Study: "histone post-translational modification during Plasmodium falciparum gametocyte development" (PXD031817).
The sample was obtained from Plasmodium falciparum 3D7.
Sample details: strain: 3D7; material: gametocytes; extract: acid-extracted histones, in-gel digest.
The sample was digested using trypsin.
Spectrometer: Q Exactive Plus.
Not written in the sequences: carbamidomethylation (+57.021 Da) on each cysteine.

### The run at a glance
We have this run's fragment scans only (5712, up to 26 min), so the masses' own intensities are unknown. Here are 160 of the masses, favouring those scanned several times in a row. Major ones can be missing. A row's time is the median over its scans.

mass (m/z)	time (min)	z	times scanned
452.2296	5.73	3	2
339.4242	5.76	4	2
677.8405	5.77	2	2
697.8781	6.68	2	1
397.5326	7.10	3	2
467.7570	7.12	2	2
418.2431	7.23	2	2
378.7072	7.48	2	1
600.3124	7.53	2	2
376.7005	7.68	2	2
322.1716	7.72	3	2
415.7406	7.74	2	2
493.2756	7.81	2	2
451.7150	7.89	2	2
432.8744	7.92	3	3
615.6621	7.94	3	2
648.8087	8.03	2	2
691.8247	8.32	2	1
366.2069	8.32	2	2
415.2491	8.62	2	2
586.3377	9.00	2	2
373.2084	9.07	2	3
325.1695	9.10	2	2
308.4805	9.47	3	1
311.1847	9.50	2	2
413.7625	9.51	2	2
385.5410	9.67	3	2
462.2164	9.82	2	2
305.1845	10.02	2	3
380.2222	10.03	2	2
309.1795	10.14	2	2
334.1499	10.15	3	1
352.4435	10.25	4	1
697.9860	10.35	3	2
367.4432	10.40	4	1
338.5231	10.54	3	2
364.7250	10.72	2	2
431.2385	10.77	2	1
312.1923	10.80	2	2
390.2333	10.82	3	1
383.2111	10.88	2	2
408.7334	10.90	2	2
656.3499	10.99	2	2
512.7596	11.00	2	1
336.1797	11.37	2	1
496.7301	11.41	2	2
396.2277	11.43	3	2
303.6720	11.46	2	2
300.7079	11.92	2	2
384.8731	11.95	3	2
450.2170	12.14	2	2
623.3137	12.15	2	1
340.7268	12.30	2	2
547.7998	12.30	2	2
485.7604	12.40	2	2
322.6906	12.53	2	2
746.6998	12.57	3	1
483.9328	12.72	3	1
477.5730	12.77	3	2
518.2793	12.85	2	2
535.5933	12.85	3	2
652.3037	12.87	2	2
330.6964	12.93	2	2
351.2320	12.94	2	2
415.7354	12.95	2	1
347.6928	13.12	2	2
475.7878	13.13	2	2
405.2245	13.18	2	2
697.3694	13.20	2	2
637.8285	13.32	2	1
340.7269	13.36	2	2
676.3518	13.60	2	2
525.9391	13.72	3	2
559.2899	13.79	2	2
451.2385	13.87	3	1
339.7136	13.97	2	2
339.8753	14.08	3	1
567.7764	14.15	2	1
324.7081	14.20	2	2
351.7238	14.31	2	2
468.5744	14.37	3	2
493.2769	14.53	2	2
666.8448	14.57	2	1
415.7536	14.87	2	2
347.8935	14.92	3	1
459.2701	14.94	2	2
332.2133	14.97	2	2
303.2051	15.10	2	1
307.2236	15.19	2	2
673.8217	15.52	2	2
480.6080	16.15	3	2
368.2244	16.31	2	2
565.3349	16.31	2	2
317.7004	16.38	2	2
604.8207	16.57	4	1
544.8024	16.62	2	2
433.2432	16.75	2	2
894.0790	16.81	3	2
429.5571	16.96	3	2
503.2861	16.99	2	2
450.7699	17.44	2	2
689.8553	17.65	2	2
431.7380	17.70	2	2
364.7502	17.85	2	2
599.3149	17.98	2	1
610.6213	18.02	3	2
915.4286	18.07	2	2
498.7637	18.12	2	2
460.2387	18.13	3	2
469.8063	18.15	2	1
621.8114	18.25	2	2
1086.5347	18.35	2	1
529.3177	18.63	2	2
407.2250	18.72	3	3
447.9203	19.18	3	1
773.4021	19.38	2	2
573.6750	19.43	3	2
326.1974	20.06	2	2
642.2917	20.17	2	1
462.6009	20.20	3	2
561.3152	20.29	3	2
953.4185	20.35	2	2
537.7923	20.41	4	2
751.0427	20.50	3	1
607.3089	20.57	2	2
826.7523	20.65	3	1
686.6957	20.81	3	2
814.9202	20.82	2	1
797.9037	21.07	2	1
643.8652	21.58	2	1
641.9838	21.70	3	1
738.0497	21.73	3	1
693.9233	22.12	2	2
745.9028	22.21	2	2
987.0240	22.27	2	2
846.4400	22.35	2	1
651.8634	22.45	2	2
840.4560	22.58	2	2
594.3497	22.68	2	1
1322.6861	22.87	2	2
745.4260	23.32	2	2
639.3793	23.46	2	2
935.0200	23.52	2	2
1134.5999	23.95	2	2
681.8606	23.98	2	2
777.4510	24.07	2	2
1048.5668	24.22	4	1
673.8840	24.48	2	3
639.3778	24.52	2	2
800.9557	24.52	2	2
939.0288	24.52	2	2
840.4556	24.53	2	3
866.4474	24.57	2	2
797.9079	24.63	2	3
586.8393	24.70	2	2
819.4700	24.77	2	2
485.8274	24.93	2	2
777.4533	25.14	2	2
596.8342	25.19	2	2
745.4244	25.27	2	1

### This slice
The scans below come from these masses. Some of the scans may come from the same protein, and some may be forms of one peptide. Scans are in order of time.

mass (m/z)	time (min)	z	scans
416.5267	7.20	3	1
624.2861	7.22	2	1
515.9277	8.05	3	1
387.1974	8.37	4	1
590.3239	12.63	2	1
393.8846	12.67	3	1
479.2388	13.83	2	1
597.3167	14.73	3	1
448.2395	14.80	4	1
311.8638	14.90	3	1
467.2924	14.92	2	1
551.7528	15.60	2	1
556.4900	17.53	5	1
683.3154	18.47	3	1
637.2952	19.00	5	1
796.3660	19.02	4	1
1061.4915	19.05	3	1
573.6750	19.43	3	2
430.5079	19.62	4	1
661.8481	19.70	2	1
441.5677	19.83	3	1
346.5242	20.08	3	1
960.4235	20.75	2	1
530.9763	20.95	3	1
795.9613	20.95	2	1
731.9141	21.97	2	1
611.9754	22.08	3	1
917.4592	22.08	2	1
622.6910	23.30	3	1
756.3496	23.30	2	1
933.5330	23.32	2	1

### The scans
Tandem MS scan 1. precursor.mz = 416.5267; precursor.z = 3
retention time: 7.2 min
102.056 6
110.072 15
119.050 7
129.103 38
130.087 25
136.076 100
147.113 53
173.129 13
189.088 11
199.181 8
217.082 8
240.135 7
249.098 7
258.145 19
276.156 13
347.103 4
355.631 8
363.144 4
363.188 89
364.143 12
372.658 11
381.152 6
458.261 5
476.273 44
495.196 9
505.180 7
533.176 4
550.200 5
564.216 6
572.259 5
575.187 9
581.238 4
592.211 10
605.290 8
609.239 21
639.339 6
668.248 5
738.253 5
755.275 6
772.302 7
Top candidate: NEHNNYISEK [99%]
Protein: Osmiophilic body protein G377 (PF3D7_1250100, Q8I4T3)
Labelled peaks: [(136.08, "imm. Y"), (363.19, "y3"), (147.11, "y1"), (476.27, "y4"), (129.10, "y1-H2O"), (130.09, "y1-NH3"), (609.24, "b5"), (258.15, "y2-H2O"), (110.07, "imm. H"), (276.16, "y2"), (189.09, "int SE-CO"), (592.21, "b5-NH3"), (495.20, "b4"), (217.08, "int SE"), (772.30, "b6"), (639.34, "y5"), (102.06, "imm. E"), (381.15, "b3"), (755.28, "b6-NH3"), (458.26, "y4-H2O"), (363.14, "b3-H2O")]

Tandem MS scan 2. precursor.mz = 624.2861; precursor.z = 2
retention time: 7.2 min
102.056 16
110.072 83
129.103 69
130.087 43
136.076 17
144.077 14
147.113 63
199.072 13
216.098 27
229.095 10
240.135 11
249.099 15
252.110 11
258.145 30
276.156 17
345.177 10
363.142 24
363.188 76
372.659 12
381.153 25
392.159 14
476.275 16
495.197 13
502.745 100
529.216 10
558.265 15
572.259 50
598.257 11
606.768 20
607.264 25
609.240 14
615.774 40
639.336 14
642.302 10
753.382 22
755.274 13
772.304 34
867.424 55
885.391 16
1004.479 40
Same neutral mass as scan 1, in a different charge state and at about the same time. The peaks in common include that scan's b4, b5, b6, y1, y2, y3, y4 and y5.
Top candidate: NEHNNYISEK [99%]
Protein: Osmiophilic body protein G377 (PF3D7_1250100, Q8I4T3)
Labelled peaks: [(502.75, "y8 2+"), (110.07, "imm. H"), (363.19, "y3"), (129.10, "y1-H2O"), (147.11, "y1"), (867.42, "y7"), (130.09, "y1-NH3"), (1004.48, "y8"), (615.77, "parent-NH3 2+"), (772.30, "b6"), (258.15, "y2-H2O"), (216.10, "a2"), (381.15, "b3"), (363.14, "b3-H2O"), (753.38, "y6"), (276.16, "y2"), (136.08, "imm. Y"), (102.06, "imm. E"), (885.39, "b7"), (476.28, "y4"), (558.27, "y9-H2O 2+"), (609.24, "b5"), (392.16, "int NNY"), (639.34, "y5"), (495.20, "b4"), (755.27, "b6-NH3"), (252.11, "int HN"), (529.22, "int HNNY"), (229.10, "int NN"), (345.18, "y3-H2O")]

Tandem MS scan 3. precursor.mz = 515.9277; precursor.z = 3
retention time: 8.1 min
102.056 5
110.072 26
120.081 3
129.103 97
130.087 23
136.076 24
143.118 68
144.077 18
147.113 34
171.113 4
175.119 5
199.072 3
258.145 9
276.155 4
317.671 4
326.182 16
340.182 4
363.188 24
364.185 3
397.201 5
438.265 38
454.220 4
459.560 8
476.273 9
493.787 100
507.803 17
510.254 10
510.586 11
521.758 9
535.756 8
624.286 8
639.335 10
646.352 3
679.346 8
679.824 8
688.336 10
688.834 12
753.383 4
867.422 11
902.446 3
Relative to scan 1, the neutral mass is about 298.20 Da heavier. Shared peaks include that scan's y1, y2, y3, y4 and y5. Moved by the same mass: scan 1's b3 to 679.35 (b6 here).
Top candidate: GLKNEHNNYISEK [99%]
Protein: Osmiophilic body protein G377 (PF3D7_1250100, Q8I4T3)
Labelled peaks: [(129.10, "y1-H2O"), (143.12, "a2"), (147.11, "y1"), (110.07, "imm. H"), (363.19, "y3"), (136.08, "imm. Y"), (130.09, "y1-NH3"), (688.83, "y11 2+ M+1"), (867.42, "y7"), (510.59, "parent-NH3 3+ M+1"), (688.34, "y11 2+"), (510.25, "parent-NH3 3+"), (639.34, "y5"), (258.15, "y2-H2O"), (476.27, "y4"), (679.82, "y11-NH3 2+"), (624.29, "y10 2+"), (679.35, "b6"), (535.76, "b9 2+"), (102.06, "imm. E"), (397.20, "b7 2+"), (340.18, "b6 2+"), (753.38, "y6"), (171.11, "b2"), (276.16, "y2"), (454.22, "b8 2+"), (364.19, "int YIS")]

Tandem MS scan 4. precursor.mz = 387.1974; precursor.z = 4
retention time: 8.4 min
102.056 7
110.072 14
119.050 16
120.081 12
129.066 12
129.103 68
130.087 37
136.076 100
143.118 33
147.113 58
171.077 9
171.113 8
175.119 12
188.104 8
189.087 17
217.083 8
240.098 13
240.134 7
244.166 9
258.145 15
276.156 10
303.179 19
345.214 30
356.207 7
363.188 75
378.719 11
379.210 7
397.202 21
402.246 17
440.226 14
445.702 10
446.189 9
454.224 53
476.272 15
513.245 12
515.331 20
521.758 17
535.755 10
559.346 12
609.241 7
Same neutral mass as scan 3, at another charge and at about the same time. Shared peaks include scan 3's b2, b7 2+, b8 2+, b9 2+, y1, y2, y3 and y4.
Top candidate: GLKNEHNNYISEK [99%]
Protein: Osmiophilic body protein G377 (PF3D7_1250100, Q8I4T3)
Labelled peaks: [(136.08, "imm. Y"), (363.19, "y3"), (129.10, "y1-H2O"), (147.11, "y1"), (454.22, "b8 2+"), (130.09, "y1-NH3"), (143.12, "a2"), (397.20, "b7 2+"), (189.09, "int SE-CO"), (258.15, "y2-H2O"), (476.27, "y4"), (110.07, "imm. H"), (535.76, "b9 2+"), (276.16, "y2"), (217.08, "int SE"), (171.11, "b2"), (102.06, "imm. E")]

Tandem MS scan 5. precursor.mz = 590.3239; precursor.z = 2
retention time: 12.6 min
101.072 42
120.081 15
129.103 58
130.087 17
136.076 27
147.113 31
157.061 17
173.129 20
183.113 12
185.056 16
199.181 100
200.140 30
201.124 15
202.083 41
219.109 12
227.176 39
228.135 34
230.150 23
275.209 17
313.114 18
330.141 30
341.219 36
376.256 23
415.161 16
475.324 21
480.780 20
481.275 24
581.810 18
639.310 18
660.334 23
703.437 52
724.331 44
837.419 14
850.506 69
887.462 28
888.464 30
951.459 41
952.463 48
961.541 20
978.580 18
Top candidate: SNQFIDVTKK [99%]
Protein: Osmiophilic body protein G377 (PF3D7_1250100, Q8I4T3)
Labelled peaks: [(850.51, "y7"), (129.10, "y1-H2O"), (703.44, "y6"), (101.07, "imm. Q"), (202.08, "b2"), (147.11, "y1"), (330.14, "b3"), (481.28, "y8-NH3 2+"), (376.26, "y3"), (475.32, "y4"), (480.78, "y8-H2O 2+"), (961.54, "y8-NH3"), (313.11, "b3-NH3"), (581.81, "parent-NH3 2+"), (130.09, "y1-NH3"), (275.21, "y2"), (185.06, "b2-NH3"), (120.08, "imm. F")]

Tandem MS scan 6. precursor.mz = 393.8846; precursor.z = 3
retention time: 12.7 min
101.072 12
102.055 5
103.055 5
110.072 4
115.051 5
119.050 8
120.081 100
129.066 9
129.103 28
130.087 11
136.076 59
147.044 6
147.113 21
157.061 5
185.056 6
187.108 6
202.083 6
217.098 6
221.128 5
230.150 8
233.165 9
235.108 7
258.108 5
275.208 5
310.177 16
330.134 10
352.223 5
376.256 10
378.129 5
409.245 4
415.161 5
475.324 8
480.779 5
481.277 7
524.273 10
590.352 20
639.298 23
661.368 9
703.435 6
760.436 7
Same neutral mass as scan 5, at another charge and at about the same time. Shared peaks include that scan's b2, y1, y2, y3, y4 and y6.
Top candidate: SNQFIDVTKK [99%]
Protein: Osmiophilic body protein G377 (PF3D7_1250100, Q8I4T3)
Labelled peaks: [(120.08, "imm. F"), (129.10, "y1-H2O"), (147.11, "y1"), (590.35, "y5"), (101.07, "imm. Q"), (130.09, "y1-NH3"), (376.26, "y3"), (230.15, "int TK"), (475.32, "y4"), (481.28, "y8-NH3 2+"), (703.44, "y6"), (185.06, "b2-NH3"), (202.08, "b2"), (352.22, "y6 2+"), (480.78, "y8-H2O 2+"), (275.21, "y2")]

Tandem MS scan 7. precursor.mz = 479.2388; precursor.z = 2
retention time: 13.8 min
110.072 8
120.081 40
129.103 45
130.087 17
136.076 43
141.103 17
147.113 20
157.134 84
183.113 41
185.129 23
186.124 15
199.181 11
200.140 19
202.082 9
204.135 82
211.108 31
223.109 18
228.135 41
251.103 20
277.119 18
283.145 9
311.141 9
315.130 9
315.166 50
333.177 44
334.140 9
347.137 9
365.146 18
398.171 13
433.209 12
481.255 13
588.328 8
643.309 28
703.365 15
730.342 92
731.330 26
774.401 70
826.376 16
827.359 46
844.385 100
Top candidate: INSYFEGK [99%]
Protein: Osmiophilic body protein G377 (PF3D7_1250100, Q8I4T3)
Labelled peaks: [(844.39, "y7"), (730.34, "y6"), (204.14, "y2"), (315.17, "b3"), (827.36, "y7-NH3"), (129.10, "y1-H2O"), (333.18, "y3"), (136.08, "imm. Y"), (228.14, "b2"), (120.08, "imm. F"), (211.11, "b2-NH3"), (643.31, "y5"), (147.11, "y1"), (251.10, "int SY"), (200.14, "a2"), (365.15, "int NSY"), (277.12, "int FE"), (223.11, "int SY-CO"), (130.09, "y1-NH3"), (826.38, "y7-H2O"), (186.12, "y2-H2O"), (398.17, "int SYF"), (202.08, "int NS"), (334.14, "int FEG"), (311.14, "int YF"), (283.15, "int YF-CO"), (347.14, "int NSY-H2O")]

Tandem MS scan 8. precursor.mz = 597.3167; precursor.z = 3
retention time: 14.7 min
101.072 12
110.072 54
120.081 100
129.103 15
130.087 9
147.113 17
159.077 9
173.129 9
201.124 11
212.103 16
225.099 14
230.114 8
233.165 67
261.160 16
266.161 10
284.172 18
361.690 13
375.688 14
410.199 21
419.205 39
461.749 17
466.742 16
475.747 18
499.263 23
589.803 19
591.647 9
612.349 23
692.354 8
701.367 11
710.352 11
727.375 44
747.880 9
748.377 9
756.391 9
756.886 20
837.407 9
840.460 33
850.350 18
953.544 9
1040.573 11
Top candidate: FLQHSHSLLDITNHK [99%]
Protein: Osmiophilic body protein G377 (PF3D7_1250100, Q8I4T3)
Labelled peaks: [(120.08, "imm. F"), (233.17, "a2"), (110.07, "imm. H"), (727.38, "y6"), (419.21, "b7 2+"), (840.46, "y7"), (499.26, "y4"), (612.35, "y5"), (410.20, "b7-H2O 2+"), (756.89, "y13-NH3 2+"), (589.80, "b10 2+"), (475.75, "b8 2+"), (284.17, "y2"), (147.11, "y1"), (466.74, "b8-H2O 2+"), (261.16, "b2"), (129.10, "y1-H2O"), (225.10, "int HS"), (375.69, "b6 2+"), (101.07, "imm. Q"), (701.37, "y12 2+"), (710.35, "y6-NH3"), (201.12, "int SL"), (1040.57, "y9"), (266.16, "y2-H2O"), (130.09, "y1-NH3"), (173.13, "int SL-CO"), (756.39, "y13-H2O 2+"), (591.65, "parent-NH3 3+"), (953.54, "y8"), (837.41, "b7")]

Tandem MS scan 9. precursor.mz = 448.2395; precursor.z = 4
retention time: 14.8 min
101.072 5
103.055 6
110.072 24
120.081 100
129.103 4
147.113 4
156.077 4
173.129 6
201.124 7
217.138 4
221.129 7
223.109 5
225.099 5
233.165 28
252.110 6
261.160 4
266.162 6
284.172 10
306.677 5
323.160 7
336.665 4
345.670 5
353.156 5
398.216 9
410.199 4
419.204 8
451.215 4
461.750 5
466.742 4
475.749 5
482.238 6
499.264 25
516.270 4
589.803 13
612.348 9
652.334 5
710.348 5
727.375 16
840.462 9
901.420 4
The same neutral mass as scan 8, in a different charge state and at about the same time. Recurring here: scan 8's b8 2+, b10 2+, y1, y2, y4, y5, y6 and y7.
Top candidate: FLQHSHSLLDITNHK [99%]
Protein: Osmiophilic body protein G377 (PF3D7_1250100, Q8I4T3)
Labelled peaks: [(120.08, "imm. F"), (233.17, "a2"), (499.26, "y4"), (110.07, "imm. H"), (727.38, "y6"), (589.80, "b10 2+"), (284.17, "y2"), (840.46, "y7"), (612.35, "y5"), (398.22, "y3"), (419.20, "b7 2+"), (201.12, "int SL"), (252.11, "int NH"), (173.13, "int SL-CO"), (482.24, "y4-NH3"), (266.16, "y2-H2O"), (225.10, "int HS"), (306.68, "y5 2+"), (353.16, "int QHS"), (475.75, "b8 2+"), (101.07, "imm. Q"), (710.35, "y6-NH3"), (466.74, "b8-H2O 2+"), (261.16, "b2"), (147.11, "y1"), (410.20, "b7-H2O 2+"), (129.10, "y1-H2O")]

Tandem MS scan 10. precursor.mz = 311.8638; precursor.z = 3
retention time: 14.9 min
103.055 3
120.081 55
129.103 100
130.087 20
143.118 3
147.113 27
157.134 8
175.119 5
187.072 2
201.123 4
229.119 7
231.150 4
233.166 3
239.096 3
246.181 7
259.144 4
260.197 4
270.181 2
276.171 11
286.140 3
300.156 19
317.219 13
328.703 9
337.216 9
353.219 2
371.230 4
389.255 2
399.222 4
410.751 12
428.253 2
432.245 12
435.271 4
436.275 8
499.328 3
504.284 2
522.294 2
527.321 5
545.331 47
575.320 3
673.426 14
Top candidate: IFKIDAVK [99%]
Protein: Osmiophilic body protein G377 (PF3D7_1250100, Q8I4T3)
Labelled peaks: [(129.10, "y1-H2O"), (120.08, "imm. F"), (545.33, "y5"), (147.11, "y1"), (130.09, "y1-NH3"), (300.16, "int IDA"), (673.43, "y6"), (317.22, "y3"), (410.75, "y7 2+"), (432.25, "y4"), (276.17, "int FK"), (337.22, "y6 2+"), (328.70, "y6-NH3 2+"), (246.18, "y2"), (229.12, "int ID"), (527.32, "y5-H2O"), (201.12, "int ID-CO"), (399.22, "int IDAV"), (233.17, "a2"), (286.14, "int DAV"), (428.25, "int KIDA"), (389.26, "b3"), (504.28, "int FKID"), (187.07, "int DA")]

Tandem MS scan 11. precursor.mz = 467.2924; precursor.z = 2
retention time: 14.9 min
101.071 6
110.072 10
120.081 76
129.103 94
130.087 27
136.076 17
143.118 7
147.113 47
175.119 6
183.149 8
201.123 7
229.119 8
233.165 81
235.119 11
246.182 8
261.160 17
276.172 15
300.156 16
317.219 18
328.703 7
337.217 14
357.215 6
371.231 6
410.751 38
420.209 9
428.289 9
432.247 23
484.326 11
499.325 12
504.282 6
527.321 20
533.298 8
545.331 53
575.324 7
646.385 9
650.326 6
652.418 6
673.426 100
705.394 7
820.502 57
The same neutral mass as scan 10, at another charge and at about the same time. The peaks in common include scan 10's y1, y2, y3, y4, y5, y6, y6 2+ and y7 2+.
Top candidate: IFKIDAVK [99%]
Protein: Osmiophilic body protein G377 (PF3D7_1250100, Q8I4T3)
Labelled peaks: [(673.43, "y6"), (129.10, "y1-H2O"), (233.17, "a2"), (120.08, "imm. F"), (820.50, "y7"), (545.33, "y5"), (147.11, "y1"), (410.75, "y7 2+"), (130.09, "y1-NH3"), (432.25, "y4"), (527.32, "y5-H2O"), (317.22, "y3"), (261.16, "b2"), (300.16, "int IDA"), (276.17, "int FK"), (337.22, "y6 2+"), (484.33, "b4-H2O"), (229.12, "int ID"), (246.18, "y2"), (201.12, "int ID-CO"), (328.70, "y6-NH3 2+"), (357.22, "int KID"), (504.28, "int FKID")]

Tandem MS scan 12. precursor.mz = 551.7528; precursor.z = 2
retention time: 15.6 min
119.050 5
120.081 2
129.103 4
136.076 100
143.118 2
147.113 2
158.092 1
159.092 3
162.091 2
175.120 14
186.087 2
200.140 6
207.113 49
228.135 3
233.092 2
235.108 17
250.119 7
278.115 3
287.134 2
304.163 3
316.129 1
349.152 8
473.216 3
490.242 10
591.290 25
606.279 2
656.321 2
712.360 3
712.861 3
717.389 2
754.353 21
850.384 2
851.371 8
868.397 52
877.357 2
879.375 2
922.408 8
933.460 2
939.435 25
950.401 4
Top candidate: YANYTWER [99%]
Protein: Osmiophilic body protein G377 (PF3D7_1250100, Q8I4T3)
Labelled peaks: [(136.08, "imm. Y"), (868.40, "y6"), (207.11, "a2"), (591.29, "y4"), (939.44, "y7"), (754.35, "y5"), (235.11, "b2"), (175.12, "y1"), (490.24, "y3"), (851.37, "y6-NH3"), (349.15, "b3"), (922.41, "y7-NH3"), (250.12, "int NY-CO"), (159.09, "imm. W"), (304.16, "y2"), (278.12, "int NY"), (473.22, "y3-NH3"), (850.38, "y6-H2O"), (287.13, "y2-NH3"), (186.09, "int AN"), (316.13, "int WE"), (158.09, "y1-NH3")]

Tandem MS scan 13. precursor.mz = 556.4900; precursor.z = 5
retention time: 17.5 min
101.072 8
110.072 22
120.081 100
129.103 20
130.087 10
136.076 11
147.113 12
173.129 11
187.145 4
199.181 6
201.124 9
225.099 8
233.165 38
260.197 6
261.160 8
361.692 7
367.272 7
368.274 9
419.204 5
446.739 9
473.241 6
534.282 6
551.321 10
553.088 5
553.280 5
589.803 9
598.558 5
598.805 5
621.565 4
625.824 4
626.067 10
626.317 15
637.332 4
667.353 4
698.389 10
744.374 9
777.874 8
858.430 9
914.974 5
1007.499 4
Compared with scan 9, this peptide measures about 988.48 Da heavier. Recurring here: scan 9's b2, b7 2+, b10 2+ and y1.
Top candidate: FLQHSHSLLDITNHKDGHFYQLK [99%]
Protein: Osmiophilic body protein G377 (PF3D7_1250100, Q8I4T3)
Labelled peaks: [(120.08, "imm. F"), (233.17, "a2"), (110.07, "imm. H"), (129.10, "y1-H2O"), (147.11, "y1"), (173.13, "int SL-CO"), (136.08, "imm. Y"), (698.39, "y5"), (551.32, "y4"), (130.09, "y1-NH3"), (589.80, "b10 2+"), (201.12, "int SL"), (446.74, "y7 2+"), (858.43, "y14 2+"), (744.37, "y12 2+"), (225.10, "int HS"), (261.16, "b2"), (101.07, "imm. Q"), (260.20, "y2"), (534.28, "y13 3+"), (419.20, "b7 2+"), (914.97, "y15 2+"), (553.09, "parent-NH3 5+"), (1007.50, "y8")]

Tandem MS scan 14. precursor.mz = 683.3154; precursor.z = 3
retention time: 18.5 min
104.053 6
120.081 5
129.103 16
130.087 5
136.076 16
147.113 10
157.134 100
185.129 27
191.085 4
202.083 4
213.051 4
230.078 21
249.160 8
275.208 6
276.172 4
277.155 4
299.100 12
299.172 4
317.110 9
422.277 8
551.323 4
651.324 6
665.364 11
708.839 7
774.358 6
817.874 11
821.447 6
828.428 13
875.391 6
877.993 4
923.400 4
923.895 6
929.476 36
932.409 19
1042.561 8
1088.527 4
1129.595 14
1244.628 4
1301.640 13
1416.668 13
Top candidate: AINDSMDGDSITYNEFKK [99%]
Protein: Osmiophilic body protein G377 (PF3D7_1250100, Q8I4T3)
Labelled peaks: [(157.13, "a2"), (929.48, "y7"), (185.13, "b2"), (230.08, "int ND"), (932.41, "y16 2+"), (136.08, "imm. Y"), (129.10, "y1-H2O"), (1129.60, "y9"), (828.43, "y6"), (1416.67, "y12"), (1301.64, "y11"), (299.10, "int NDS-H2O"), (665.36, "y5"), (817.87, "y14 2+"), (147.11, "y1"), (317.11, "int NDS"), (422.28, "y3"), (1042.56, "y8"), (708.84, "y12 2+"), (923.90, "y16-NH3 2+"), (774.36, "y13 2+"), (275.21, "y2"), (875.39, "y15 2+"), (104.05, "imm. M"), (651.32, "y11 2+"), (130.09, "y1-NH3"), (120.08, "imm. F"), (202.08, "int ND-CO"), (551.32, "y4"), (299.17, "b3"), (923.40, "y16-H2O 2+"), (276.17, "int FK"), (1244.63, "y10")]

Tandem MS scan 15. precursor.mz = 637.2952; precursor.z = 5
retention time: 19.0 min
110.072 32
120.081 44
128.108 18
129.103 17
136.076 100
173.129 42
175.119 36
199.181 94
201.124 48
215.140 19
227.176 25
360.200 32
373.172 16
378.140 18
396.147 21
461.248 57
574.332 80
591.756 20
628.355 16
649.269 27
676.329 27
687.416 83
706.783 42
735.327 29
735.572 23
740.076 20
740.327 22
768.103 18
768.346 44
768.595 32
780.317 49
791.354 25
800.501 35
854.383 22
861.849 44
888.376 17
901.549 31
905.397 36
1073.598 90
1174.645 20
Top candidate: IIEEHPELKEEIYFDDNYNDEEKDR [90%]
Protein: Osmiophilic body protein G377 (PF3D7_1250100, Q8I4T3)
Labelled peaks: [(136.08, "imm. Y"), (199.18, "a2"), (780.32, "y12 2+"), (120.08, "imm. F"), (861.85, "y13 2+"), (706.78, "y11 2+"), (175.12, "y1"), (905.40, "y7"), (110.07, "imm. H"), (676.33, "y5"), (649.27, "y10 2+"), (227.18, "b2"), (791.35, "y6"), (854.38, "y20 3+"), (591.76, "y9 2+"), (888.38, "y7-NH3"), (373.17, "int EKD")]

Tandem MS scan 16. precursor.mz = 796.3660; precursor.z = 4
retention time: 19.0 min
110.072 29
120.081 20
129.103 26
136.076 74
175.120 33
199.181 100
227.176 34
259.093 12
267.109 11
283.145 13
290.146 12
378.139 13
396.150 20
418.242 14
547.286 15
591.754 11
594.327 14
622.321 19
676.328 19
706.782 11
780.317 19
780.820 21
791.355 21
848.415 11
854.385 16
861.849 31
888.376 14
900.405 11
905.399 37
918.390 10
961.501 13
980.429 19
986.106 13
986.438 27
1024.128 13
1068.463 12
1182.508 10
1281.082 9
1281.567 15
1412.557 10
The same neutral mass as scan 15, at another charge and at about the same time. Recurring here: scan 15's y5, y6, y7, y9 2+, y11 2+, y12 2+, y13 2+ and y20 3+.
Top candidate: IIEEHPELKEEIYFDDNYNDEEKDR [99%]
Protein: Osmiophilic body protein G377 (PF3D7_1250100, Q8I4T3)
Labelled peaks: [(199.18, "a2"), (136.08, "imm. Y"), (905.40, "y7"), (227.18, "b2"), (175.12, "y1"), (861.85, "y13 2+"), (110.07, "imm. H"), (986.44, "y23 3+ M+1"), (780.82, "y12 2+ M+1"), (791.36, "y6"), (396.15, "int EEH"), (120.08, "imm. F"), (780.32, "y12 2+"), (676.33, "y5"), (622.32, "b5"), (854.39, "y20 3+"), (547.29, "y4"), (888.38, "y7-NH3"), (418.24, "y3"), (594.33, "a5"), (378.14, "int EEH-H2O"), (961.50, "b8"), (986.11, "y23 3+"), (1068.46, "y8"), (290.15, "y2"), (259.09, "int EE"), (267.11, "int EH"), (848.42, "b7"), (591.75, "y9 2+"), (706.78, "y11 2+"), (1412.56, "y11"), (1182.51, "y9"), (918.39, "y14 2+"), (1281.08, "y20 2+")]

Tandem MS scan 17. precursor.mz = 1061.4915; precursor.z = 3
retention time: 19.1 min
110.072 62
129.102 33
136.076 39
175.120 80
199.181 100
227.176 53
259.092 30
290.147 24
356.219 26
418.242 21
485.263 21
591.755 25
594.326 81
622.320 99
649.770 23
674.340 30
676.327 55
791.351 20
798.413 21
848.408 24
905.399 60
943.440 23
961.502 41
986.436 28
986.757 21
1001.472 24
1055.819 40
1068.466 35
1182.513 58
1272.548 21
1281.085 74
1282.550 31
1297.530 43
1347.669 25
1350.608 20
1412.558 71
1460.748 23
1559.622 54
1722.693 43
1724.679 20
The same neutral mass as scan 15, at another charge and at about the same time. The peaks in common include scan 15's b2, y1, y5, y6, y7 and y9 2+.
Top candidate: IIEEHPELKEEIYFDDNYNDEEKDR [99%]
Protein: Osmiophilic body protein G377 (PF3D7_1250100, Q8I4T3)
Labelled peaks: [(199.18, "a2"), (622.32, "b5"), (594.33, "a5"), (175.12, "y1"), (1281.09, "y20 2+"), (1412.56, "y11"), (110.07, "imm. H"), (905.40, "y7"), (1182.51, "y9"), (676.33, "y5"), (1559.62, "y12"), (227.18, "b2"), (1297.53, "y10"), (1722.69, "y13"), (961.50, "b8"), (1055.82, "parent-NH3 3+"), (136.08, "imm. Y"), (1068.47, "y8"), (674.34, "b11 2+"), (259.09, "int EE"), (356.22, "b3"), (1347.67, "b11"), (591.76, "y9 2+"), (290.15, "y2"), (848.41, "b7"), (1460.75, "b12"), (1272.55, "y20-NH3 2+"), (485.26, "b4"), (418.24, "y3"), (791.35, "y6")]

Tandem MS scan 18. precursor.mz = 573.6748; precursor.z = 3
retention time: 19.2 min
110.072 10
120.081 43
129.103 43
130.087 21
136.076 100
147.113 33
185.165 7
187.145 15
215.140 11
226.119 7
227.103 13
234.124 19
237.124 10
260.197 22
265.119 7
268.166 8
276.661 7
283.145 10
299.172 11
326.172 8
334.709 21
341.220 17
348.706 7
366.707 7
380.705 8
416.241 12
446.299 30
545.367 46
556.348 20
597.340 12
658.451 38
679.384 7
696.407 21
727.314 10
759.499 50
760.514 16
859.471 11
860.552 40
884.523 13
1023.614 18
Top candidate: KKNPEVYTTLVSVIK [99%]
Protein: Osmiophilic body protein G377 (PF3D7_1250100, Q8I4T3)
Labelled peaks: [(136.08, "imm. Y"), (759.50, "y7"), (545.37, "y5"), (129.10, "b2 2+"), (860.55, "y8"), (658.45, "y6"), (147.11, "y1"), (446.30, "y4"), (260.20, "y2"), (130.09, "y1-NH3"), (696.41, "b6"), (1023.61, "y9"), (227.10, "int PE"), (597.34, "b5"), (299.17, "b5 2+"), (215.14, "y4-NH3 2+"), (859.47, "b7"), (237.12, "int YT-CO"), (326.17, "int PEV"), (265.12, "int YT"), (348.71, "b6 2+"), (679.38, "b6-NH3")]

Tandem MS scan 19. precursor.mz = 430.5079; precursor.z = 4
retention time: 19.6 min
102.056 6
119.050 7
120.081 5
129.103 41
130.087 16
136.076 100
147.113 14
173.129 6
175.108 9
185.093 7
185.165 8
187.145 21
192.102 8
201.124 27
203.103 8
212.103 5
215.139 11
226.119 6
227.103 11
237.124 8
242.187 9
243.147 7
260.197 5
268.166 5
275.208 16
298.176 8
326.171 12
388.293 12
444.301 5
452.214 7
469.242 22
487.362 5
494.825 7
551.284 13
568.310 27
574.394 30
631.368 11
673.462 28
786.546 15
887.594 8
Top candidate: KNPEVYTTLVSVIKK [99%]
Protein: Osmiophilic body protein G377 (PF3D7_1250100, Q8I4T3)
Labelled peaks: [(136.08, "imm. Y"), (129.10, "y1-H2O"), (574.39, "y5"), (673.46, "y6"), (568.31, "b5"), (469.24, "b4"), (187.15, "int TL-CO"), (275.21, "y2"), (130.09, "y1-NH3"), (786.55, "y7"), (147.11, "y1"), (551.28, "b5-NH3"), (326.17, "int PEV"), (388.29, "y3"), (227.10, "int PE"), (215.14, "int TL"), (175.11, "int TT-CO"), (242.19, "int IK"), (887.59, "y8"), (203.10, "int TT"), (243.15, "b2"), (452.21, "b4-NH3"), (185.09, "int TT-H2O"), (494.83, "y9 2+"), (102.06, "imm. E"), (226.12, "b2-NH3"), (444.30, "y8 2+"), (487.36, "y4"), (212.10, "int NP")]

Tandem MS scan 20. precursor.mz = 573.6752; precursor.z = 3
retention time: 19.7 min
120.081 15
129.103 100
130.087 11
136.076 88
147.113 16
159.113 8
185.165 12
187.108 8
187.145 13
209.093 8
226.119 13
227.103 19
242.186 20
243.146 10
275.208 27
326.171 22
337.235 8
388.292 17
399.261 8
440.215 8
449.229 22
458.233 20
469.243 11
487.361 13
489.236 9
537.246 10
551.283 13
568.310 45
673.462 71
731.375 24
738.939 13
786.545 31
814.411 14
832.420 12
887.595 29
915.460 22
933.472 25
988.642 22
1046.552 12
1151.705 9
The same neutral mass as scan 19, at another charge and at about the same time. Shared peaks include scan 19's b5, y1, y2, y3, y4, y6, y7 and y8.
Top candidate: KNPEVYTTLVSVIKK [99%]
Protein: Osmiophilic body protein G377 (PF3D7_1250100, Q8I4T3)
Labelled peaks: [(129.10, "y1-H2O"), (136.08, "imm. Y"), (673.46, "y6"), (568.31, "b5"), (786.55, "y7"), (887.60, "y8"), (275.21, "y2"), (933.47, "b8"), (731.38, "b6"), (988.64, "y9"), (915.46, "b8-H2O"), (326.17, "int PEV"), (458.23, "b8-H2O 2+"), (242.19, "int IK"), (227.10, "int PE"), (388.29, "y3"), (147.11, "y1"), (814.41, "b7-H2O"), (226.12, "b2-NH3"), (551.28, "b5-NH3"), (487.36, "y4"), (738.94, "y13 2+"), (1046.55, "b9"), (832.42, "b7"), (130.09, "y1-NH3"), (469.24, "b4"), (243.15, "b2"), (489.24, "int PEVY"), (1151.71, "y10"), (337.24, "y6 2+"), (440.22, "int NPEV"), (209.09, "int PE-H2O"), (159.11, "int VS-CO"), (187.11, "int VS"), (399.26, "int LVSV")]

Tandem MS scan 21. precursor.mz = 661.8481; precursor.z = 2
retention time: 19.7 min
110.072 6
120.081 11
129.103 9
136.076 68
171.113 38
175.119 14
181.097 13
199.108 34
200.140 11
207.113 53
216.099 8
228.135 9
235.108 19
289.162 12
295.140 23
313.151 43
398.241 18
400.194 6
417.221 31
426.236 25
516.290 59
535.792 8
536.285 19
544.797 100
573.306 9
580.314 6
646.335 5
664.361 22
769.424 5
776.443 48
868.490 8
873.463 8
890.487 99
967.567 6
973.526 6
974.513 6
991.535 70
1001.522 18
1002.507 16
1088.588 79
Top candidate: YAPTNLFVQNR [99%]
Protein: Osmiophilic body protein G377 (PF3D7_1250100, Q8I4T3)
Labelled peaks: [(544.80, "y9 2+"), (890.49, "y7"), (1088.59, "y9"), (991.54, "y8"), (136.08, "imm. Y"), (516.29, "y4"), (207.11, "a2"), (776.44, "y6"), (313.15, "int PTN"), (171.11, "int PT-CO"), (199.11, "int PT"), (417.22, "y3"), (426.24, "int PTNL"), (295.14, "int PTN-H2O"), (536.29, "y9-NH3 2+"), (235.11, "b2"), (175.12, "y1"), (181.10, "int PT-H2O"), (289.16, "y2"), (120.08, "imm. F"), (200.14, "int NL-CO"), (228.14, "int NL"), (573.31, "int PTNLF"), (216.10, "int TN"), (873.46, "y7-NH3"), (535.79, "y9-H2O 2+"), (400.19, "y3-NH3"), (580.31, "y10 2+"), (974.51, "y8-NH3"), (973.53, "y8-H2O"), (646.34, "y5-NH3")]

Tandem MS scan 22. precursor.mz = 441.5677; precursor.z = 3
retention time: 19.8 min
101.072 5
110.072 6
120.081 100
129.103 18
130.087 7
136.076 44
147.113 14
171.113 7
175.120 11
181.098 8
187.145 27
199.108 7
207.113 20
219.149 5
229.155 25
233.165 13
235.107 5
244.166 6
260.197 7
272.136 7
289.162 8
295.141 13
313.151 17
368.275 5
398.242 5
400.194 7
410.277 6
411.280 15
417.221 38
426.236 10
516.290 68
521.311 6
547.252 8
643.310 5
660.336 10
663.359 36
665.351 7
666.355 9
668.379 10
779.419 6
Same neutral mass as scan 21, at another charge and at about the same time. The peaks in common include scan 21's b2, y1, y2, y3 and y4.
Top candidate: YAPTNLFVQNR [99%]
Protein: Osmiophilic body protein G377 (PF3D7_1250100, Q8I4T3)
Labelled peaks: [(120.08, "imm. F"), (516.29, "y4"), (136.08, "imm. Y"), (417.22, "y3"), (663.36, "y5"), (207.11, "a2"), (313.15, "int PTN"), (295.14, "int PTN-H2O"), (175.12, "y1"), (426.24, "int PTNL"), (660.34, "b6"), (547.25, "b5"), (289.16, "y2"), (181.10, "int PT-H2O"), (400.19, "y3-NH3"), (171.11, "int PT-CO"), (199.11, "int PT"), (272.14, "y2-NH3"), (101.07, "imm. Q"), (235.11, "b2"), (643.31, "b6-NH3")]

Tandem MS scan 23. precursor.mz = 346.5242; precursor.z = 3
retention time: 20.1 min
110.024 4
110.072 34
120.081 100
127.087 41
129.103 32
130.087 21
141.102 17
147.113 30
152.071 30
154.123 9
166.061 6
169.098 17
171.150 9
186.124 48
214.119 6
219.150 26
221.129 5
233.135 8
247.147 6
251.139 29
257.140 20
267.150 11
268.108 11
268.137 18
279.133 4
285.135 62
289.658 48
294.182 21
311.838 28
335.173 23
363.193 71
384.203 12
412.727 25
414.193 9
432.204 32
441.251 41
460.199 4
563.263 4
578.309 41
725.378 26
Top candidate: NVVFHFFK [99%]
Protein: Osmiophilic body protein G377 (PF3D7_1250100, Q8I4T3)
Labelled peaks: [(120.08, "imm. F"), (363.19, "y5 2+"), (285.14, "int FH"), (186.12, "a2"), (289.66, "y4 2+"), (441.25, "y3"), (578.31, "y4"), (110.07, "imm. H"), (129.10, "y1-H2O"), (432.20, "int FHF"), (147.11, "y1"), (219.15, "int VF-CO"), (725.38, "y5"), (412.73, "y6 2+"), (130.09, "y1-NH3"), (294.18, "y2"), (257.14, "int FH-CO"), (384.20, "int VFH"), (247.15, "int VF"), (214.12, "b2"), (221.13, "y3 2+")]

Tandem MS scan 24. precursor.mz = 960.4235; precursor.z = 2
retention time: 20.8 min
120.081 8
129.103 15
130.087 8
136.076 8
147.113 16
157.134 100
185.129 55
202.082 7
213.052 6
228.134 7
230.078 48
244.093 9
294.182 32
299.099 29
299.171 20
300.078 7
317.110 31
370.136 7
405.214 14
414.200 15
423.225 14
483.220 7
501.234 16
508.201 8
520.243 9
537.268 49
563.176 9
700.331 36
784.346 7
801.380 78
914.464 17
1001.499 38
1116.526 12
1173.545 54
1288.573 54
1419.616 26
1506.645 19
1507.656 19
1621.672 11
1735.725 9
Compared with scan 14, the neutral mass is about 128.09 Da lighter. The peaks in common include that scan's b2, b3 and y1. Shifted by that mass: scan 14's y3 to 294.18 (y2 here), y4 to 423.23 (y3 here), y5 to 537.27 (y4 here), y6 to 700.33 (y5 here), y7 to 801.38 (y6 here).
Top candidate: AINDSMDGDSITYNEFK [99%]
Protein: Osmiophilic body protein G377 (PF3D7_1250100, Q8I4T3)
Labelled peaks: [(157.13, "a2"), (801.38, "y6"), (185.13, "b2"), (1288.57, "y11"), (1173.55, "y10"), (537.27, "y4"), (230.08, "int ND"), (1001.50, "y8"), (700.33, "y5"), (294.18, "y2"), (317.11, "int NDS"), (299.10, "int NDS-H2O"), (1419.62, "y12"), (299.17, "b3"), (1507.66, "y13 M+1"), (1506.65, "y13"), (914.46, "y7"), (501.23, "b5"), (147.11, "y1"), (129.10, "y1-H2O"), (414.20, "b4"), (405.21, "y3-H2O"), (423.23, "y3"), (1116.53, "y9"), (1621.67, "y14"), (244.09, "int NE"), (520.24, "y4-NH3"), (1735.73, "y15"), (136.08, "imm. Y"), (120.08, "imm. F"), (130.09, "y1-NH3"), (228.13, "int IN"), (784.35, "y6-NH3"), (483.22, "b5-H2O"), (202.08, "int ND-CO")]

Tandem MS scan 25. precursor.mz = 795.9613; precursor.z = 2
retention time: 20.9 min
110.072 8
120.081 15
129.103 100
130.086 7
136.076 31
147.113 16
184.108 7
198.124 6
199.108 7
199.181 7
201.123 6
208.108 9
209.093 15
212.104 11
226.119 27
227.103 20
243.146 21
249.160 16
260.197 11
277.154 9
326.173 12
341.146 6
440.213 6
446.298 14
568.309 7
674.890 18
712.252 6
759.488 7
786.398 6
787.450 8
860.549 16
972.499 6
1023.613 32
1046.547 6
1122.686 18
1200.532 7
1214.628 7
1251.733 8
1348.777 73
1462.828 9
Compared with scan 19, this peptide measures about 128.09 Da lighter. Recurring here: scan 19's b2, b5 and y1. Shifted by that mass: that scan's y3 to 260.20 (y2 here), y5 to 446.30 (y4 here), y8 to 759.49 (y7 here).
Top candidate: KNPEVYTTLVSVIK [99%]
Protein: Osmiophilic body protein G377 (PF3D7_1250100, Q8I4T3)
Labelled peaks: [(129.10, "y1-H2O"), (1348.78, "y12"), (1023.61, "y9"), (136.08, "imm. Y"), (226.12, "b2-NH3"), (243.15, "b2"), (227.10, "int PE"), (674.89, "y12 2+"), (1122.69, "y10"), (860.55, "y8"), (147.11, "y1"), (209.09, "int PE-H2O"), (446.30, "y4"), (326.17, "int PEV"), (212.10, "int NP"), (260.20, "y2"), (1462.83, "y13"), (787.45, "parent-NH3 2+"), (1251.73, "y11"), (759.49, "y7"), (130.09, "y1-NH3"), (184.11, "int NP-CO"), (1214.63, "b11-H2O"), (199.11, "int PE-CO"), (568.31, "b5"), (440.21, "int NPEV"), (341.15, "int NPE"), (1046.55, "b9")]

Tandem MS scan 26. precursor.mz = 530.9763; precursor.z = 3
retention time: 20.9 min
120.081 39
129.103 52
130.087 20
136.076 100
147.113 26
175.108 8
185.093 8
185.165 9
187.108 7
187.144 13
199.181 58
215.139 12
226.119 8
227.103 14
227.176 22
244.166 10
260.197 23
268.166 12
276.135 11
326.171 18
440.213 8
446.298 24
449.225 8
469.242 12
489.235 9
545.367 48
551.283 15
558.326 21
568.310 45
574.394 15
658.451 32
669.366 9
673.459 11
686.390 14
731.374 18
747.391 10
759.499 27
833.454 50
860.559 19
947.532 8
The same neutral mass as scan 25, in a different charge state and at about the same time. Recurring here: that scan's b5, y1, y2, y4 and y7.
Top candidate: KNPEVYTTLVSVIK [99%]
Protein: Osmiophilic body protein G377 (PF3D7_1250100, Q8I4T3)
Labelled peaks: [(136.08, "imm. Y"), (129.10, "y1-H2O"), (545.37, "y5"), (568.31, "b5"), (658.45, "y6"), (759.50, "y7"), (147.11, "y1"), (446.30, "y4"), (260.20, "y2"), (130.09, "y1-NH3"), (326.17, "int PEV"), (731.37, "b6"), (551.28, "b5-NH3"), (227.10, "int PE"), (215.14, "y4-NH3 2+"), (469.24, "b4"), (489.24, "int PEVY"), (440.21, "int NPEV"), (226.12, "b2-NH3"), (187.11, "int VS")]

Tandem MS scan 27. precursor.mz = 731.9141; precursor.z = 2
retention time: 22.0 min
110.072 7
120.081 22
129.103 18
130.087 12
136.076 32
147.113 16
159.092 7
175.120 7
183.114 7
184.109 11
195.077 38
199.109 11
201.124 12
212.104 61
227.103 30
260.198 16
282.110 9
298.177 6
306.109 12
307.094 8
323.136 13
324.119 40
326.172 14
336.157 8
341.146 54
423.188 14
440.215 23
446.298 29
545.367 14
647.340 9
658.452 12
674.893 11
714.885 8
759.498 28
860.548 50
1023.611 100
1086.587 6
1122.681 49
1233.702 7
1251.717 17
Against scan 26, this peptide measures about 128.09 Da lighter. Shared peaks include scan 26's y1, y2, y4, y5, y6 and y7. Shifted by that mass: that scan's b4 to 341.15 (b3 here), b5 to 440.22 (b4 here).
Top candidate: NPEVYTTLVSVIK [99%]
Protein: Osmiophilic body protein G377 (PF3D7_1250100, Q8I4T3)
Labelled peaks: [(1023.61, "y9"), (212.10, "b2"), (341.15, "b3"), (860.55, "y8"), (1122.68, "y10"), (324.12, "b3-NH3"), (195.08, "b2-NH3"), (136.08, "imm. Y"), (227.10, "int PE"), (446.30, "y4"), (759.50, "y7"), (440.22, "b4"), (129.10, "y1-H2O"), (1251.72, "y11"), (147.11, "y1"), (260.20, "y2"), (326.17, "int PEV"), (423.19, "b4-NH3"), (545.37, "y5"), (323.14, "b3-H2O"), (658.45, "y6"), (130.09, "y1-NH3"), (184.11, "a2"), (674.89, "y12 2+"), (199.11, "int PE-CO"), (1233.70, "y11-H2O")]

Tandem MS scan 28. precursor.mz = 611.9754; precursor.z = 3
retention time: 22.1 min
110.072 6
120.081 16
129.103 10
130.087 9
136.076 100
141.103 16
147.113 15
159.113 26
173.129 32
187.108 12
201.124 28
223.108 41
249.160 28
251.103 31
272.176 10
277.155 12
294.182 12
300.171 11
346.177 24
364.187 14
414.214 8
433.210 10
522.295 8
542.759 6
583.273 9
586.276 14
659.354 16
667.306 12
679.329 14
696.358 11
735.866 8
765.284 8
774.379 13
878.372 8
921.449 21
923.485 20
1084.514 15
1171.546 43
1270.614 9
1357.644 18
Top candidate: ISYLSVSYFDHDIFK [99%]
Protein: Osmiophilic body protein G377 (PF3D7_1250100, Q8I4T3)
Labelled peaks: [(136.08, "imm. Y"), (1171.55, "y9"), (223.11, "int SY-CO"), (173.13, "a2"), (251.10, "int SY"), (201.12, "b2"), (159.11, "int SV-CO"), (346.18, "b3-H2O"), (921.45, "y7"), (1357.64, "y11"), (120.08, "imm. F"), (659.35, "y5"), (1084.51, "y8"), (147.11, "y1"), (586.28, "y9 2+"), (364.19, "b3"), (679.33, "y11 2+"), (774.38, "y6"), (294.18, "y2"), (187.11, "int SV"), (277.16, "y2-NH3"), (129.10, "y1-H2O"), (1270.61, "y10"), (130.09, "y1-NH3"), (735.87, "y12 2+"), (522.30, "y4"), (110.07, "imm. H"), (542.76, "y8 2+")]

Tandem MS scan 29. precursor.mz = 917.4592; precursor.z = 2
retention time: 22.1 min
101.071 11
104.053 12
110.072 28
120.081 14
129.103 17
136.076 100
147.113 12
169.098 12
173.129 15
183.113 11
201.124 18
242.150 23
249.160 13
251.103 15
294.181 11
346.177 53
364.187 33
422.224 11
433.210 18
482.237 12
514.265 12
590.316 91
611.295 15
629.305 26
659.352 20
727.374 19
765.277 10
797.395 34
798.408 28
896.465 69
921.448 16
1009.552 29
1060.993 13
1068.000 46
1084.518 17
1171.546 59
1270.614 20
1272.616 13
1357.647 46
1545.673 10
Same neutral mass as scan 28, in a different charge state and at about the same time. Shared peaks include scan 28's y1, y2, y5, y7, y8, y9, y10 and y11.
Top candidate: ISYLSVSYFDHDIFK [99%]
Protein: Osmiophilic body protein G377 (PF3D7_1250100, Q8I4T3)
Labelled peaks: [(136.08, "imm. Y"), (1171.55, "y9"), (346.18, "b3-H2O"), (1357.65, "y11"), (364.19, "b3"), (110.07, "imm. H"), (659.35, "y5"), (1270.61, "y10"), (201.12, "b2"), (129.10, "y1-H2O"), (1084.52, "y8"), (921.45, "y7"), (173.13, "a2"), (251.10, "int SY"), (120.08, "imm. F"), (147.11, "y1"), (294.18, "y2"), (183.11, "b2-H2O")]

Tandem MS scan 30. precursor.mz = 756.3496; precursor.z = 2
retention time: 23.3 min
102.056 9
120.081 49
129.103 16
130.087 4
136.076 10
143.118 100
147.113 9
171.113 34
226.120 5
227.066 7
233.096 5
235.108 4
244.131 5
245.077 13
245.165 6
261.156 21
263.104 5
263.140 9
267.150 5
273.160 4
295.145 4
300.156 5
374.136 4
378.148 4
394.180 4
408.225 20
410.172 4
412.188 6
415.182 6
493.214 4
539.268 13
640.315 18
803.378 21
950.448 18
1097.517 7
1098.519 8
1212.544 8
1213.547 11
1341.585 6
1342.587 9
Top candidate: GIEDFFYTMFNK [99%]
Protein: Osmiophilic body protein G377 (PF3D7_1250100, Q8I4T3)
Labelled peaks: [(143.12, "a2"), (120.08, "imm. F"), (171.11, "b2"), (261.16, "y2"), (803.38, "y6"), (408.23, "y3"), (640.32, "y5"), (950.45, "y7"), (129.10, "y1-H2O"), (539.27, "y4"), (245.08, "int ED"), (1213.55, "y9 M+1"), (136.08, "imm. Y"), (1342.59, "y10 M+1"), (147.11, "y1"), (102.06, "imm. E"), (1098.52, "y8 M+1"), (1212.54, "y9"), (227.07, "int ED-H2O"), (1097.52, "y8"), (1341.59, "y10"), (412.19, "int FYT"), (415.18, "b4"), (244.13, "y2-NH3"), (263.10, "int DF"), (233.10, "int TM"), (267.15, "int FF-CO"), (300.16, "b3"), (394.18, "int FYT-H2O"), (410.17, "int DFF"), (130.09, "y1-NH3"), (235.11, "int DF-CO"), (295.15, "int FF")]

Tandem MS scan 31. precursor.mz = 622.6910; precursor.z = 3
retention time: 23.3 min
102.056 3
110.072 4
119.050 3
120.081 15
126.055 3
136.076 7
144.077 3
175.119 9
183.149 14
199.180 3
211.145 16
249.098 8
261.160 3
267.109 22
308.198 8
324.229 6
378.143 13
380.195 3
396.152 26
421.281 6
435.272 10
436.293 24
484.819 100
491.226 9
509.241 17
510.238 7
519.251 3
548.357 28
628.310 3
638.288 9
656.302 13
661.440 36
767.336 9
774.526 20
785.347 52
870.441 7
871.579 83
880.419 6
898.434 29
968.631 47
Top candidate: EHELFEIPPLIIFLR [99%]
Protein: Osmiophilic body protein G377 (PF3D7_1250100, Q8I4T3)
Labelled peaks: [(484.82, "y8 2+"), (871.58, "y7"), (785.35, "b6"), (968.63, "y8"), (661.44, "y5"), (898.43, "b7"), (548.36, "y4"), (396.15, "b3"), (436.29, "y7 2+"), (267.11, "b2"), (774.53, "y6"), (509.24, "b4"), (211.15, "int IP"), (120.08, "imm. F"), (183.15, "int IP-CO"), (656.30, "b5"), (378.14, "b3-H2O"), (435.27, "y3"), (767.34, "b6-H2O"), (175.12, "y1"), (491.23, "b4-H2O"), (249.10, "b2-H2O"), (308.20, "int IPP"), (870.44, "a7"), (324.23, "int PLI"), (880.42, "b7-H2O"), (421.28, "int IPPL"), (110.07, "imm. H"), (102.06, "a1"), (380.20, "int HEL"), (628.31, "a5"), (261.16, "int LF")]

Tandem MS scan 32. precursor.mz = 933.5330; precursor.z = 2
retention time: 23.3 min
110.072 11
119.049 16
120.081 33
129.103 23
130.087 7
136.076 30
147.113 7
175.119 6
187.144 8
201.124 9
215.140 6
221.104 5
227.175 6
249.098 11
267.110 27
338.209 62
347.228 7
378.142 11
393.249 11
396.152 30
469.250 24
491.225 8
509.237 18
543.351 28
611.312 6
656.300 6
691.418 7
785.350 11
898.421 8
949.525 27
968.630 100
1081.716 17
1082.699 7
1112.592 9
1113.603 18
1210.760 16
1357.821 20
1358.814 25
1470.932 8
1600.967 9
The same neutral mass as scan 31, at another charge and at about the same time. Recurring here: scan 31's b2, b3, b4, b5, b6, b7, y1 and y8.
Top candidate: EHELFEIPPLIIFLR [99%]
Protein: Osmiophilic body protein G377 (PF3D7_1250100, Q8I4T3)
Labelled peaks: [(968.63, "y8"), (120.08, "imm. F"), (396.15, "b3"), (267.11, "b2"), (1358.81, "y11 M+1"), (1357.82, "y11"), (509.24, "b4"), (1081.72, "y9"), (1210.76, "y10"), (110.07, "imm. H"), (785.35, "b6"), (378.14, "b3-H2O"), (249.10, "b2-H2O"), (898.42, "b7"), (1470.93, "y12"), (491.23, "b4-H2O"), (656.30, "b5"), (175.12, "y1"), (227.18, "int LI")]

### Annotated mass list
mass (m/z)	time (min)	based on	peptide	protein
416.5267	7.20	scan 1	NEHNNYISEK	Osmiophilic body protein G377 (Q8I4T3)
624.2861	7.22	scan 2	NEHNNYISEK	Osmiophilic body protein G377 (Q8I4T3)
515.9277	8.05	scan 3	GLKNEHNNYISEK	Osmiophilic body protein G377 (Q8I4T3)
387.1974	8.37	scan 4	GLKNEHNNYISEK	Osmiophilic body protein G377 (Q8I4T3)
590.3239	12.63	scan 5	SNQFIDVTKK	Osmiophilic body protein G377 (Q8I4T3)
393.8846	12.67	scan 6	SNQFIDVTKK	Osmiophilic body protein G377 (Q8I4T3)
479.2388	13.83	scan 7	INSYFEGK	Osmiophilic body protein G377 (Q8I4T3)
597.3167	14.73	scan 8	FLQHSHSLLDITNHK	Osmiophilic body protein G377 (Q8I4T3)
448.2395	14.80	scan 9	FLQHSHSLLDITNHK	Osmiophilic body protein G377 (Q8I4T3)
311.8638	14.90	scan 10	IFKIDAVK	Osmiophilic body protein G377 (Q8I4T3)
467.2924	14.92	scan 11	IFKIDAVK	Osmiophilic body protein G377 (Q8I4T3)
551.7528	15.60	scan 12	YANYTWER	Osmiophilic body protein G377 (Q8I4T3)
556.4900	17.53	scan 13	FLQHSHSLLDITNHKDGHFYQLK	Osmiophilic body protein G377 (Q8I4T3)
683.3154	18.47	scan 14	AINDSMDGDSITYNEFKK	Osmiophilic body protein G377 (Q8I4T3)
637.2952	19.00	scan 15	IIEEHPELKEEIYFDDNYNDEEKDR	Osmiophilic body protein G377 (Q8I4T3)
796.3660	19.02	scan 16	IIEEHPELKEEIYFDDNYNDEEKDR	Osmiophilic body protein G377 (Q8I4T3)
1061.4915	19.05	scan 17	IIEEHPELKEEIYFDDNYNDEEKDR	Osmiophilic body protein G377 (Q8I4T3)
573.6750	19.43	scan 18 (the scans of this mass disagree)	KKNPEVYTTLVSVIK	Osmiophilic body protein G377 (Q8I4T3)
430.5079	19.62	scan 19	KNPEVYTTLVSVIKK	Osmiophilic body protein G377 (Q8I4T3)
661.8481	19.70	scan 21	YAPTNLFVQNR	Osmiophilic body protein G377 (Q8I4T3)
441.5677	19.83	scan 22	YAPTNLFVQNR	Osmiophilic body protein G377 (Q8I4T3)
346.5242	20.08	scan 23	NVVFHFFK	Osmiophilic body protein G377 (Q8I4T3)
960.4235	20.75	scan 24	AINDSMDGDSITYNEFK	Osmiophilic body protein G377 (Q8I4T3)
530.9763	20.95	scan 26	KNPEVYTTLVSVIK	Osmiophilic body protein G377 (Q8I4T3)
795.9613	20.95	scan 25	KNPEVYTTLVSVIK	Osmiophilic body protein G377 (Q8I4T3)
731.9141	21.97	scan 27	NPEVYTTLVSVIK	Osmiophilic body protein G377 (Q8I4T3)
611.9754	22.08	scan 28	ISYLSVSYFDHDIFK	Osmiophilic body protein G377 (Q8I4T3)
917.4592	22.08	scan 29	ISYLSVSYFDHDIFK	Osmiophilic body protein G377 (Q8I4T3)
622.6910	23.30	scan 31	EHELFEIPPLIIFLR	Osmiophilic body protein G377 (Q8I4T3)
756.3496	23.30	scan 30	GIEDFFYTMFNK	Osmiophilic body protein G377 (Q8I4T3)
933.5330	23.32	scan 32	EHELFEIPPLIIFLR	Osmiophilic body protein G377 (Q8I4T3)

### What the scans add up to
- Scans 1, 2, 3, 4, 5, 6, 7, 8, 9, 10, 11, 12, 13, 14, 15, 16, 17, 18, 19, 20, 21, 22, 23, 24, 25, 26, 27, 28, 29, 30, 31 and 32: 20 peptides of Osmiophilic body protein G377 (PF3D7_1250100, Q8I4T3). These scans cover residues 2180-2192, 2244-2313, 2316-2323, 2387-2401, 2421-2428, 2449-2463, 2499-2517, 2532-2549 and 2554-2576 of its 3119 residues.